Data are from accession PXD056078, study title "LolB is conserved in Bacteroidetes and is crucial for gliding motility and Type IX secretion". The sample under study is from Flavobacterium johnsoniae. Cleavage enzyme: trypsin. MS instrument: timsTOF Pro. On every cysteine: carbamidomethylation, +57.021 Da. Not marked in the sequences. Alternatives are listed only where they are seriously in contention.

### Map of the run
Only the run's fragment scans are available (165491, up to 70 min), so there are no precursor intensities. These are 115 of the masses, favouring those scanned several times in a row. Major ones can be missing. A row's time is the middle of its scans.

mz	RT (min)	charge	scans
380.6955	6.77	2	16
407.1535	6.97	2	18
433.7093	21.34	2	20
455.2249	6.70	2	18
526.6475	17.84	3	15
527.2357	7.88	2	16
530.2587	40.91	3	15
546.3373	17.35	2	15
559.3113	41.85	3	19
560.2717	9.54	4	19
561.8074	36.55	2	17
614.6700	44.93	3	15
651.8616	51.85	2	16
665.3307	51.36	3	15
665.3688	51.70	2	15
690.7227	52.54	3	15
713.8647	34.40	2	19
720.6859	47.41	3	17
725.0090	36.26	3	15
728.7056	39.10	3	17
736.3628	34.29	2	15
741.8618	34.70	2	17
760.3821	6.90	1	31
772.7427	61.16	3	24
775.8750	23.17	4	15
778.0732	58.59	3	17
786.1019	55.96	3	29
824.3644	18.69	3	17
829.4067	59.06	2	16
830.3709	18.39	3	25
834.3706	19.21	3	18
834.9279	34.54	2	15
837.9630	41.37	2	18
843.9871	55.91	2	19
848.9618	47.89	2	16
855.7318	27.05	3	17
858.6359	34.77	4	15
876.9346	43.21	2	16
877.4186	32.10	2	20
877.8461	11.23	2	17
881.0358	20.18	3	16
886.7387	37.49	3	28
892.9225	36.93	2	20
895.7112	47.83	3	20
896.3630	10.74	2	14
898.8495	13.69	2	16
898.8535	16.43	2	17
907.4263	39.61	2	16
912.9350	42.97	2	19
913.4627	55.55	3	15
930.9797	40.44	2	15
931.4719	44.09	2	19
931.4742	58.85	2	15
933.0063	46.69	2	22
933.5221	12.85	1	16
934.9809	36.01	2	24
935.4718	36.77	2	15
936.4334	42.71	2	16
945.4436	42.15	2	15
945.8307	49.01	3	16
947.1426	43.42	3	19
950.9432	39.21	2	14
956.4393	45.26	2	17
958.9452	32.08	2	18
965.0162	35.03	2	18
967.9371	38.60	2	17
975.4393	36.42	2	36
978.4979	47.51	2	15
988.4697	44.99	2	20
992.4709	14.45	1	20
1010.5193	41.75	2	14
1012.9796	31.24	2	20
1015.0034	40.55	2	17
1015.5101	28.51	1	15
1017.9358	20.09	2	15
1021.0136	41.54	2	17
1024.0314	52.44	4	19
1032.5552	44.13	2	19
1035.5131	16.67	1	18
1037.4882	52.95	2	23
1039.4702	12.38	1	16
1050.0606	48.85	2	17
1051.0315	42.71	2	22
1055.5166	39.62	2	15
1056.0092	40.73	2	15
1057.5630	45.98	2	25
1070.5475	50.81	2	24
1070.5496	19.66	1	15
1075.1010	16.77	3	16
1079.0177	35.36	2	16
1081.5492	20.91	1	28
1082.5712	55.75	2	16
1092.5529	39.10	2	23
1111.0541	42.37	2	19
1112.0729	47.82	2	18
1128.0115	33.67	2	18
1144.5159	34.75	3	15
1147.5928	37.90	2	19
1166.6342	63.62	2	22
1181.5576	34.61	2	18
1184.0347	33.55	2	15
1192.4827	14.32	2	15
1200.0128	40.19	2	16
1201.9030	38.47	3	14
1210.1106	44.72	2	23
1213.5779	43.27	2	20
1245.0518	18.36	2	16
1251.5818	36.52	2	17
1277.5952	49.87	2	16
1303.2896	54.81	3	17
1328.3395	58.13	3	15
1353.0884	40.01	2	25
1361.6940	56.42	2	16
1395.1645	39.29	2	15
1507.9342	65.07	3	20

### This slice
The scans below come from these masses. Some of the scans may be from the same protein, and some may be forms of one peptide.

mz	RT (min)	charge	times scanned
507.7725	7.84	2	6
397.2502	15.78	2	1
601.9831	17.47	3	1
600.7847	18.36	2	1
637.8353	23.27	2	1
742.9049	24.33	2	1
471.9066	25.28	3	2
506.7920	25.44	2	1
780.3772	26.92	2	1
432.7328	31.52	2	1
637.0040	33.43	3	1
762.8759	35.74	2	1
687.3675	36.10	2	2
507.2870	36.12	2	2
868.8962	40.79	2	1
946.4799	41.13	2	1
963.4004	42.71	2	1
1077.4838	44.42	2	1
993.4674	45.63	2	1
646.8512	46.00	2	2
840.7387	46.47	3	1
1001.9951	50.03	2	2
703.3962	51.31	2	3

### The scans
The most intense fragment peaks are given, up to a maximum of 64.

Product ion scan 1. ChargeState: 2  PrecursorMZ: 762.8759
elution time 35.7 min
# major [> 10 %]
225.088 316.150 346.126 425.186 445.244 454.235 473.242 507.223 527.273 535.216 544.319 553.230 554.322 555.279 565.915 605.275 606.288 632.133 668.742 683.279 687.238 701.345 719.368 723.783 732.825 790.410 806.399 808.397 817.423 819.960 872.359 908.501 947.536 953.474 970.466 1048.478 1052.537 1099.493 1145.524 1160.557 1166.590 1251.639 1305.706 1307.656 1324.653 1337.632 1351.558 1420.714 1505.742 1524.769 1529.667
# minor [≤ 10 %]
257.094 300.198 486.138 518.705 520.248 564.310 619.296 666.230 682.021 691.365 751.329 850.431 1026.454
Fragment annotation: 606.288: y5, 953.474: y8, 1052.537: y9, 1324.653: y12, 473.242: b5, 719.368: b7, 806.399: b8, 701.345: y6-18, 1420.714: y13-17, 555.279: b6-17, 445.244: a5, 1524.769: precursor
Candidate: SISNAVFSISSEQR
Conf.: 90%
From: NADP oxidoreductase coenzyme F420-dependent (SAMN05444388_11030, A0A1M5SKQ9)

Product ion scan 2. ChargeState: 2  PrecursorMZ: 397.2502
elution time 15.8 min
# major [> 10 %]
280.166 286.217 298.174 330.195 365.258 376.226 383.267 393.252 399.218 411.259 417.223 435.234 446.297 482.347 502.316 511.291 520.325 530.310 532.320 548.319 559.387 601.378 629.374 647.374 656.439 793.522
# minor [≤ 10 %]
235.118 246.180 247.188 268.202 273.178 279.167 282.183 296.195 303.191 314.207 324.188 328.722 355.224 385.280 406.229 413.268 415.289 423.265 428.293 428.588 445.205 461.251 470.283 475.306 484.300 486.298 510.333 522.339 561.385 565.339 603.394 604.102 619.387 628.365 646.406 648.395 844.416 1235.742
Fragment annotation: 246.180: y2, 446.297: y4, 559.387: y5, 656.439: y6, 328.722: y6^2, 235.118: b2, 435.234: b4, 548.319: b5, 428.293: y4-18, 330.195: b3-18, 417.223: b4-18, 530.310: b5-18, 629.374: b6-18, 520.325: a5, 280.166: int(PIS-18), 296.195: int(ISI-18), 298.174: int(PIS), 314.207: int(ISI), 411.259: int(PISI)
Candidate: HPISIVK
Conf.: 98%
From: Phenylalanine--tRNA ligase alpha subunit (pheS, A5FLW1)

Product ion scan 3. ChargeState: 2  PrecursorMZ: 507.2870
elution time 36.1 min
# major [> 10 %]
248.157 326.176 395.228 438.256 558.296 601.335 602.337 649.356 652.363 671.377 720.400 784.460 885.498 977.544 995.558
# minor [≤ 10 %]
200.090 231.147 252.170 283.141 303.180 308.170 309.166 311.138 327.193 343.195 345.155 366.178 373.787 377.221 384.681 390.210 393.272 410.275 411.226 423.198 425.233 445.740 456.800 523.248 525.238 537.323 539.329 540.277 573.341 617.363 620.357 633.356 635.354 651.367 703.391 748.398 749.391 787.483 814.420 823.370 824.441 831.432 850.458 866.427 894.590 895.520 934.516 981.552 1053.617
Fragment annotation: 248.157: y2, 395.228: y3, 558.296: y4, 671.377: y5, 784.460: y6, 885.498: y7, 343.195: b3, 377.221: y3-18, 540.277: y4-18, 327.193: y5-18^2, 326.176: b3-17, 601.335: b5-18, 748.398: b6-18, 749.391: b6-17, 283.141: int(YF-28), 311.138: int(YF)
Candidate: QTLLYFTK
Conf.: 99%
From: Phenylalanine--tRNA ligase alpha subunit (pheS, A5FLW1)

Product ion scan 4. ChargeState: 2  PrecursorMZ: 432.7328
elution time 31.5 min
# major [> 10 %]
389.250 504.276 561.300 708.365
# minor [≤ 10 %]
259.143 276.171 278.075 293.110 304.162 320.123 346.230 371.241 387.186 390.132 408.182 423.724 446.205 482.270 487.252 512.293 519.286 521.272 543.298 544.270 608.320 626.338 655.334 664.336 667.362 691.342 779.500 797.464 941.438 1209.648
Fragment annotation: 276.171: y2, 389.250: y3, 504.276: y4, 561.300: y5, 708.365: y6, 304.162: b3, 259.143: y2-17, 371.241: y3-18, 487.252: y4-17, 544.270: y5-17, 691.342: y6-17, 423.724: precursor-18^2, 320.123: int(FGD), 387.186: int(GDLT)
Candidate: GVFGDLTR
Conf.: 99%
From: Phenylalanine--tRNA ligase alpha subunit (pheS, A5FLW1)

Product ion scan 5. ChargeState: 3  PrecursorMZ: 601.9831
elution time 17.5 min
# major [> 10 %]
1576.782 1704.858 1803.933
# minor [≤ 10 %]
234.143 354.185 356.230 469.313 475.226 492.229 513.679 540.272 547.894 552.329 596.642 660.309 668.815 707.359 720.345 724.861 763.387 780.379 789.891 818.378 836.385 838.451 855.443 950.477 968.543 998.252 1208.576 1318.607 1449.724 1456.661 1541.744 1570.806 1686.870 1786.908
Fragment annotation: 234.143: y2, 492.229: y4, 707.359: y6, 354.185: y6^2, 836.385: y7, 724.861: y12^2, 1576.782: y13, 1704.858: y14, 356.230: b3, 469.313: b4, 855.443: b7, 968.543: b8, 1570.806: b13, 818.378: y7-18, 1318.607: y11-17, 780.379: y13-17^2, 1686.870: y14-18, 1803.933: precursor
Candidate: VKQIQEELESKEESK
Conf.: 99%
From: Phenylalanine--tRNA ligase alpha subunit (pheS, A5FLW1)

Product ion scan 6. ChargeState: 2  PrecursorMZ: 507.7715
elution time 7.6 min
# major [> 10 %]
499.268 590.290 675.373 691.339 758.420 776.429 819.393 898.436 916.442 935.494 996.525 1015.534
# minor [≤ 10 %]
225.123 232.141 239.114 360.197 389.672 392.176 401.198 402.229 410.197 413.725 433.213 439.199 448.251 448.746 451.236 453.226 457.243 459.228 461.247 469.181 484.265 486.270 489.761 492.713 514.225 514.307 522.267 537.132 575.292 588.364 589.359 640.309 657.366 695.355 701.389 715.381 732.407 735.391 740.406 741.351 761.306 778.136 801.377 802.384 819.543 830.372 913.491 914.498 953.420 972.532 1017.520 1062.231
Fragment annotation: 675.373: y6, 776.429: y7, 913.491: y8, 457.243: y8^2, 239.114: b2, 514.225: b5, 741.351: b7, 657.366: y6-18, 758.420: y7-18
Candidate: THTSSVQVR
Conf.: 99%
From: Phenylalanine--tRNA ligase alpha subunit (pheS, A5FLW1)

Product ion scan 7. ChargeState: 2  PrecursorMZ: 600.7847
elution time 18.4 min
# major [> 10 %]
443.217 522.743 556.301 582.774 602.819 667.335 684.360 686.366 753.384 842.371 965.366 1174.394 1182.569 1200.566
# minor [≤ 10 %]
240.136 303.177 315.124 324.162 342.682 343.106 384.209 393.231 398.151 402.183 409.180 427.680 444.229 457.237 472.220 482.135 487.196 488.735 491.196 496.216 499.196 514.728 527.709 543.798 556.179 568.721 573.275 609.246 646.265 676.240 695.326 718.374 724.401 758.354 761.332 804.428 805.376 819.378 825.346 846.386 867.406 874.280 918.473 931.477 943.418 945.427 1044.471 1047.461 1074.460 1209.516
Fragment annotation: none made
Candidate: unassigned

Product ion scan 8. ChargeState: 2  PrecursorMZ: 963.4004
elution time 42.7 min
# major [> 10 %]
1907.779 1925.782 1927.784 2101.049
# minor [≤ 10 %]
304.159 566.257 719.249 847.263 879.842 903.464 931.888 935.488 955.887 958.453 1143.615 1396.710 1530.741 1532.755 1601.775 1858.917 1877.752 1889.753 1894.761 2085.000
Fragment annotation: none made
Candidate: no confident match

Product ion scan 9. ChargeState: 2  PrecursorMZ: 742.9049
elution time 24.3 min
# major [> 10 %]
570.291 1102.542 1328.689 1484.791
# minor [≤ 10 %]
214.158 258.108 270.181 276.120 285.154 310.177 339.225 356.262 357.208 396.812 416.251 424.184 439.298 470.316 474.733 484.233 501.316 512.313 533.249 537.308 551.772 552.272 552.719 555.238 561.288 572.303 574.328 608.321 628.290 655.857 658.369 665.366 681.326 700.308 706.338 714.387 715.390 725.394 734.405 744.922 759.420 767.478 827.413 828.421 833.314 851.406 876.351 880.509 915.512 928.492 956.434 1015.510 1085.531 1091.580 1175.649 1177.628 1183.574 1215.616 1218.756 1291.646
Fragment annotation: 310.177: y2, 570.291: y4, 928.492: y7, 1015.510: y8, 1102.542: y9, 551.772: y9^2, 1215.616: y10, 608.321: y10^2, 1328.689: y11, 714.387: y12^2, 270.181: b3, 658.369: b7, 915.512: b9, 1175.649: b11, 681.326: y5-18, 1085.531: y9-17, 655.857: y11-18^2, 1484.791: precursor, 258.108: int(SST-18), 276.120: int(SST), 424.184: int(PYY)
Candidate: GVIISSTKEPYYK
Conf.: 99%
From: NlpC/P60 family protein (SAMN05444388_101515, A0A1M5GQA4)

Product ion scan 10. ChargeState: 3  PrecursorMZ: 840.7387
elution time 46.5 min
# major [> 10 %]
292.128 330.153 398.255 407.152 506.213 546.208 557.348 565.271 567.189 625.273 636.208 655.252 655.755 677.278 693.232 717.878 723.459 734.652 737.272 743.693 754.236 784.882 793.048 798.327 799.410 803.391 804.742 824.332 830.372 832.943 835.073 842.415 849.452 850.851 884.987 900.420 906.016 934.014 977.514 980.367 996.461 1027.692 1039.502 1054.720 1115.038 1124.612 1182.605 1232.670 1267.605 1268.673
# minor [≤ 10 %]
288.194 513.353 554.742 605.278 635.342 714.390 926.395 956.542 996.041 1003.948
Fragment annotation: 513.353: y4, 956.542: y8, 1232.670: y10, 717.878: y12^2, 799.410: y13^2, 934.014: y16^2, 977.514: y17^2, 1115.038: y19^2, 743.693: y19^3, 292.128: b3, 407.152: b4, 567.189: b5, 824.332: b8, 723.459: y6-17, 636.208: b6-18, 693.232: b7-18, 835.073: precursor-17^3
Candidate: SGFDCSGLVYTTFESENIKLPR
Conf.: 90%
From: NlpC/P60 family protein (SAMN05444388_101515, A0A1M5GQA4)

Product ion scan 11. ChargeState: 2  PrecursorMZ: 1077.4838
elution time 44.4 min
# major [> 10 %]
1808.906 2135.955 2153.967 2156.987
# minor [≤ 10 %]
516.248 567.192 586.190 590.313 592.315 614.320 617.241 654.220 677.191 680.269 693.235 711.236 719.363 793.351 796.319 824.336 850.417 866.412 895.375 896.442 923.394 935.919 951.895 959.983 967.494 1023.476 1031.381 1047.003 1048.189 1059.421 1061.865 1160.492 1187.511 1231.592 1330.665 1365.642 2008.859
Against scan 10, this peptide measures about 366.24 Da lighter. Recurring here: scan 10's b5 and b8. Moved by the same mass: scan 10's y8 to 590.313 (y5 here), y10 to 866.412 (y7 here).
Fragment annotation: 590.313: y5, 719.363: y6, 866.412: y7, 967.494: y8, 1231.592: y10, 1330.665: y11, 567.192: b5, 654.220: b6, 711.236: b7, 824.336: b8, 923.394: b9, 1187.511: b11, 693.235: b7-18
Candidate: SGFDCSGLVYTTFESENIK
Conf.: 99%
From: NlpC/P60 family protein (SAMN05444388_101515, A0A1M5GQA4)

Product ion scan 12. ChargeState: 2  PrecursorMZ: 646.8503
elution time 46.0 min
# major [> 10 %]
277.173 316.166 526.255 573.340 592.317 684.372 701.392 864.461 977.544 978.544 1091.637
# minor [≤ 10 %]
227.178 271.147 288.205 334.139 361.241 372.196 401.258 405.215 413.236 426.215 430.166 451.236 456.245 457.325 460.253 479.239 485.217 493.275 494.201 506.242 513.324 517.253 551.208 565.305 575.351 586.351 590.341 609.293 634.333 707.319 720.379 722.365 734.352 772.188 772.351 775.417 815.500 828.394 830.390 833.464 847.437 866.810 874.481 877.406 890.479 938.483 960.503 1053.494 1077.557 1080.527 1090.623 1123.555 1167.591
Fragment annotation: 288.205: y2, 460.253: y4, 573.340: y5, 701.392: y6, 864.461: y7, 977.544: y8, 1090.623: y9, 316.166: b3, 592.317: b5, 720.379: b6, 833.464: b7, 890.479: b8, 684.372: y6-17, 847.437: y7-17, 960.503: y8-17, 227.178: int(LL), 405.215: int(LYQ)
Candidate: AMLLYQIGDIR
Conf.: 99%
From: Phenylalanine--tRNA ligase alpha subunit (pheS, A5FLW1)

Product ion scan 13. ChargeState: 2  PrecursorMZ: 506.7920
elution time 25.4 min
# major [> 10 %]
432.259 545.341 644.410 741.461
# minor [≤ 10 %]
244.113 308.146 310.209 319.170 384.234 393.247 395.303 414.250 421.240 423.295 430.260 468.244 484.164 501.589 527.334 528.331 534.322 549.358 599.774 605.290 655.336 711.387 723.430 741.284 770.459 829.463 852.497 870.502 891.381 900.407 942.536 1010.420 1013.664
Fragment annotation: 319.170: y3, 432.259: y4, 545.341: y5, 644.410: y6, 741.461: y7, 870.502: y8, 468.244: b5, 414.250: y4-18, 527.334: y5-18, 852.497: y8-18, 423.295: int(PVII)
Candidate: AAEPVIIGSR
Conf.: 99%
From: Phenylalanine--tRNA ligase alpha subunit (pheS, A5FLW1)

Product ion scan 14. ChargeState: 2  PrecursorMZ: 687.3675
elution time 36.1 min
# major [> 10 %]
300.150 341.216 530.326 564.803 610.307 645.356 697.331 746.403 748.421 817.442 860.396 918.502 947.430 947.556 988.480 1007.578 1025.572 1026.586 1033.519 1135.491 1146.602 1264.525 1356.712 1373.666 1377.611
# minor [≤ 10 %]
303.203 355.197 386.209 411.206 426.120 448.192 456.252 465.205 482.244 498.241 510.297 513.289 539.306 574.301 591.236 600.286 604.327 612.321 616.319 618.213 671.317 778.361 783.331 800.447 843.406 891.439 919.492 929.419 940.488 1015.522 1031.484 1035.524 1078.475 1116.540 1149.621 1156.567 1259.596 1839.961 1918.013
Fragment annotation: 303.203: y3, 530.326: y5, 645.356: y6, 746.403: y7, 817.442: y8, 918.502: y9, 1033.519: y10, 1146.602: y11, 341.216: b3, 456.252: b4, 1015.522: y10-18, 564.803: y11-18^2
Candidate: NLIDTATDNIGVK
Conf.: 99%
From: NlpC/P60 family protein (SAMN05444388_101515, A0A1M5GQA4)

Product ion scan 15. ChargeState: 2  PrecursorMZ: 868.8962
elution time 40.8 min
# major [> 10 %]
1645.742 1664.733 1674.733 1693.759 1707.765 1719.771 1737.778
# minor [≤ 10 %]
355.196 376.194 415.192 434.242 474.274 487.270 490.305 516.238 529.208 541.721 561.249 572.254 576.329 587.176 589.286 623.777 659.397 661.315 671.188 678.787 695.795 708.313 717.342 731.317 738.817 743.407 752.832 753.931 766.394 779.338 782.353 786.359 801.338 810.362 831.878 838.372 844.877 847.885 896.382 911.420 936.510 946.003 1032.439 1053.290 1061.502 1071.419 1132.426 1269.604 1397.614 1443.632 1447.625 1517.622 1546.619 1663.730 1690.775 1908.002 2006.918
Fragment annotation: none made
Candidate: none found

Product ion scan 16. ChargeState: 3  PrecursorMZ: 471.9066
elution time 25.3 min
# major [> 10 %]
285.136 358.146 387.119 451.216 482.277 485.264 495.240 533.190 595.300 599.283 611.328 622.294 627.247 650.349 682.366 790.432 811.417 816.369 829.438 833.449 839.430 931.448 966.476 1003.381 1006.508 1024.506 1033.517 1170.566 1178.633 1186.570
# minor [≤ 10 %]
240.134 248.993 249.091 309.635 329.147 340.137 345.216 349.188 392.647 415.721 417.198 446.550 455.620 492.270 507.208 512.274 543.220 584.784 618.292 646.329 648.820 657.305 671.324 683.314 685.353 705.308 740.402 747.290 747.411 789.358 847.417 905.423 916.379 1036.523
Fragment annotation: 482.277: y4, 611.328: y5, 682.366: y6, 829.438: y7, 966.476: y8, 1186.570: y10, 811.417: y7-18, 584.784: y10-18^2, 285.136: int(HF)
Candidate: NIYGHFAEHLGR
Conf.: 99%
From: non-reducing end alpha-L-arabinofuranosidase (BKM63_06580, A0A1J7BV13)

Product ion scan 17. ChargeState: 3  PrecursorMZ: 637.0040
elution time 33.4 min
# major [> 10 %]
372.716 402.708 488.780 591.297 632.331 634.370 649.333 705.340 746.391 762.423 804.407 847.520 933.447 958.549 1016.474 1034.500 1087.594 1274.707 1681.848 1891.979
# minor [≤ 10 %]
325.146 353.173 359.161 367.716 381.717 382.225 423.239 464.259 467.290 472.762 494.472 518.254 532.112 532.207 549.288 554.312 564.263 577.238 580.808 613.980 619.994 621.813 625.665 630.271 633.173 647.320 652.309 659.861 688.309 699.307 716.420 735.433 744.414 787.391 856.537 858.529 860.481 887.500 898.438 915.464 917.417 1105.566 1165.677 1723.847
Fragment annotation: 591.297: y5, 705.340: y6, 353.173: y6^2, 804.407: y7, 402.708: y7^2, 933.447: y8, 1034.500: y9, 649.333: b6, 762.423: b7, 381.717: b7^2, 488.780: b9^2, 659.861: b12^2, 688.309: y6-17, 744.414: b7-18, 958.549: b9-18, 1087.594: b10-18, 464.259: int(INHV)
Candidate: QINHVGLITEVNSDEIK
Conf.: 90%
From: NlpC/P60 family protein (SAMN05444388_101515, A0A1M5GQA4)

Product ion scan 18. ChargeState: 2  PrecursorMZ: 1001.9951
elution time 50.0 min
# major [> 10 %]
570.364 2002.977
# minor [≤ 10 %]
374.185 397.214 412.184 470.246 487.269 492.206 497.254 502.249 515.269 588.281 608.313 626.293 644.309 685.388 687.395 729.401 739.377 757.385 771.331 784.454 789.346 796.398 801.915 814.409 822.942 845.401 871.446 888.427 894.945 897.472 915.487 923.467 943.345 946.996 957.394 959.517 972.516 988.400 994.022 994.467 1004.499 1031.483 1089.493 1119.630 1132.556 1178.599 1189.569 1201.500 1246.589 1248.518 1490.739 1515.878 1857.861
Fragment annotation: 570.364: y5, 685.388: y6, 784.454: y7, 915.487: y8, 972.516: y9, 1132.556: y10, 1189.569: y11, 1246.589: y12, 515.269: b5, 644.309: b6, 757.385: b7, 814.409: b8, 871.446: b9, 897.472: y8-18, 497.254: b5-18, 626.293: b6-18, 739.377: b7-18, 796.398: b8-18, 1201.500: b12-18, 487.269: a5, 2002.977: precursor
Candidate: GTGWLEIGGCGMVDPNVLK
Conf.: 99%
From: Phenylalanine--tRNA ligase alpha subunit (pheS, A5FLW1)

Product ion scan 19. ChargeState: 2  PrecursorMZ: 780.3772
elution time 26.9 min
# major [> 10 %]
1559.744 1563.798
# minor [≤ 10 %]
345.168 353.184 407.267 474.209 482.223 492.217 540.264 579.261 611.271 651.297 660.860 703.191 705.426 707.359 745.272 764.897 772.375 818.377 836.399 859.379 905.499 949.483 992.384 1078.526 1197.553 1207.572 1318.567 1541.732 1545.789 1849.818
Fragment annotation: 707.359: y6, 836.399: y7, 949.483: y8, 1078.526: y9, 1207.572: y10, 353.184: b3, 482.223: b4, 611.271: b5, 1197.553: b10, 818.377: y7-18, 1559.744: precursor
Candidate: [-17.0265]-QIQEELESKEESK
Conf.: 98%
From: Phenylalanine--tRNA ligase alpha subunit (pheS, A5FLW1)

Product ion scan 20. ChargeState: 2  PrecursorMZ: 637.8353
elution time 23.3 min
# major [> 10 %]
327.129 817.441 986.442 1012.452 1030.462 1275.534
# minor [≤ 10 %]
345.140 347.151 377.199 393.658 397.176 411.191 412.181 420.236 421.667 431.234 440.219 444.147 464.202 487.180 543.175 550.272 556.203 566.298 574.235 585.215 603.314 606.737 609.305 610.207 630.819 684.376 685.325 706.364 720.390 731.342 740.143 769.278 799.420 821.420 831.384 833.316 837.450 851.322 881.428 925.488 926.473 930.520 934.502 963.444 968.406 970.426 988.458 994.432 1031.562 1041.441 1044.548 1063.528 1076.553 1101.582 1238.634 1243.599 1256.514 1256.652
Fragment annotation: 720.390: y8, 817.441: y9, 930.520: y10, 1031.562: y11, 345.140: b3, 799.420: y9-18, 327.129: b3-18, 440.219: b4-18
Candidate: DQTLPAVSASASK
Conf.: 90%
From: non-reducing end alpha-L-arabinofuranosidase (BKM63_06580, A0A1J7BV13)

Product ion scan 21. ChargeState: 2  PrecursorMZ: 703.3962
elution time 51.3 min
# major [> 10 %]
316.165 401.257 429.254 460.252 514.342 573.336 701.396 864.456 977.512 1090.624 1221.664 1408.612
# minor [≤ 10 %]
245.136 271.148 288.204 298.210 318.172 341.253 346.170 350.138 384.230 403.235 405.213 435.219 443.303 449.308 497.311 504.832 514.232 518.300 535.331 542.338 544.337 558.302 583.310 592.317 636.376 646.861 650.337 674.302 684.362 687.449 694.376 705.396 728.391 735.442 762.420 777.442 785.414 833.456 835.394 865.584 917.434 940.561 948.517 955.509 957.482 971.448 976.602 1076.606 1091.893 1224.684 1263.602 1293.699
Against scan 12, the neutral mass is about 113.09 Da heavier. Recurring here: scan 12's y2, y4, y5, y6, y7 and y9. Shifted by that mass: scan 12's b3 to 429.254 (b4 here), b5 to 705.396 (b6 here), b6 to 833.456 (b7 here).
Fragment annotation: 288.204: y2, 403.235: y3, 460.252: y4, 573.336: y5, 701.396: y6, 864.456: y7, 1090.624: y9, 1221.664: y10, 646.861: y11^2, 316.165: b3, 429.254: b4, 542.338: b5, 705.396: b6, 833.456: b7, 684.362: y6-17, 401.257: a4, 514.342: a5, 405.213: int(LYQ), 518.300: int(LLYQ)
Candidate: IAMLLYQIGDIR
Conf.: 99%
From: Phenylalanine--tRNA ligase alpha subunit (pheS, A5FLW1)

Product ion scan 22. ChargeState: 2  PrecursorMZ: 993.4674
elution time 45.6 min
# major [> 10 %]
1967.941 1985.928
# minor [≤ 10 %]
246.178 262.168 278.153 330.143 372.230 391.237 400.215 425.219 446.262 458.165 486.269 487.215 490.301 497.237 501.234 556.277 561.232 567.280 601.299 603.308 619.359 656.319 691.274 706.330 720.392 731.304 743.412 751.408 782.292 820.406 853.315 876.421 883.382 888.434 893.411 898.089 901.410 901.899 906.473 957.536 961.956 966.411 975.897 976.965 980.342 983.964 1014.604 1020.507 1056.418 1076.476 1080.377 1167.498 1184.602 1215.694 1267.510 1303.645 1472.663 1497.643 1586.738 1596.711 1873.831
Fragment annotation: 278.153: y2, 391.237: y3, 490.301: y4, 619.359: y5, 720.392: y6, 906.473: y7, 1020.507: y8, 1472.663: y12, 1586.738: y13, 901.410: y16^2, 400.215: b5, 601.299: b7, 966.411: b10, 497.237: b6-17, 1985.928: precursor
Candidate: IASGANSSDYNWTEVLMK
Conf.: 99%
From: non-reducing end alpha-L-arabinofuranosidase (BKM63_06580, A0A1J7BV13)

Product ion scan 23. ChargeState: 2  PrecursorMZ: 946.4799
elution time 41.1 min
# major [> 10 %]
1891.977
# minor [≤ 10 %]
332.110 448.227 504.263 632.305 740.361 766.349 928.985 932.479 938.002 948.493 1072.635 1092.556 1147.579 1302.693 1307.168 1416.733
Fragment annotation: 504.263: y4, 1147.579: y10, 1416.733: y13, 632.305: b6, 1891.977: precursor
Candidate: [-17.0265]-QINHVGLITEVNSDEIK
Conf.: 90%
From: NlpC/P60 family protein (SAMN05444388_101515, A0A1M5GQA4)

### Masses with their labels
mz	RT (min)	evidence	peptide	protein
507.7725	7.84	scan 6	THTSSVQVR	pheS
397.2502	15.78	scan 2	HPISIVK	pheS
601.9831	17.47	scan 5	VKQIQEELESKEESK	pheS
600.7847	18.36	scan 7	not assigned	-
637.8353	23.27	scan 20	DQTLPAVSASASK	non-reducing end alpha-L-arabinofuranosidase (A0A1J7BV13)
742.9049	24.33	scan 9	GVIISSTKEPYYK	NlpC/P60 family protein (A0A1M5GQA4)
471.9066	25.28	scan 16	NIYGHFAEHLGR	non-reducing end alpha-L-arabinofuranosidase (A0A1J7BV13)
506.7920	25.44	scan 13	AAEPVIIGSR	pheS
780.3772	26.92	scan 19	[-17.0265]-QIQEELESKEESK	pheS
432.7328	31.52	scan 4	GVFGDLTR	pheS
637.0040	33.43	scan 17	QINHVGLITEVNSDEIK	NlpC/P60 family protein (A0A1M5GQA4)
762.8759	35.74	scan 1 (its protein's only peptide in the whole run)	SISNAVFSISSEQR	NADP oxidoreductase coenzyme F420-dependent (A0A1M5SKQ9) (rests on one peptide)
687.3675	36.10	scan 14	NLIDTATDNIGVK	NlpC/P60 family protein (A0A1M5GQA4)
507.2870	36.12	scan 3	QTLLYFTK	pheS
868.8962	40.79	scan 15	not assigned	-
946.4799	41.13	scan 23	[-17.0265]-QINHVGLITEVNSDEIK	NlpC/P60 family protein (A0A1M5GQA4)
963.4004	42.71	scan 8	not assigned	-
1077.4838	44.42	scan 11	SGFDCSGLVYTTFESENIK	NlpC/P60 family protein (A0A1M5GQA4)
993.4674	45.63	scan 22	IASGANSSDYNWTEVLMK	non-reducing end alpha-L-arabinofuranosidase (A0A1J7BV13)
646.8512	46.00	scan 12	AMLLYQIGDIR	pheS
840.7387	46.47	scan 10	SGFDCSGLVYTTFESENIKLPR	NlpC/P60 family protein (A0A1M5GQA4)
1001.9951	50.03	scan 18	GTGWLEIGGCGMVDPNVLK	pheS
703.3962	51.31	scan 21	IAMLLYQIGDIR	pheS

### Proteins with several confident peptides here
- Scans 2, 3, 4, 5, 6, 12, 13, 18, 19 and 21: 10 peptides of Phenylalanine--tRNA ligase alpha subunit (pheS, A5FLW1). These scans cover residues 70-109, 166-174, 224-231, 272-290 and 311-322 of its 339 residues.
- Scans 9, 10, 11, 14, 17 and 23: 5 peptides of NlpC/P60 family protein (SAMN05444388_101515, A0A1M5GQA4). These scans cover residues 43-55, 64-85, 117-133 and 142-154 of its 165 residues.
- Scans 16, 20 and 22: 3 peptides of non-reducing end alpha-L-arabinofuranosidase (BKM63_06580, A0A1J7BV13). These scans cover residues 40-51, 231-248 and 417-429 of its 514 residues.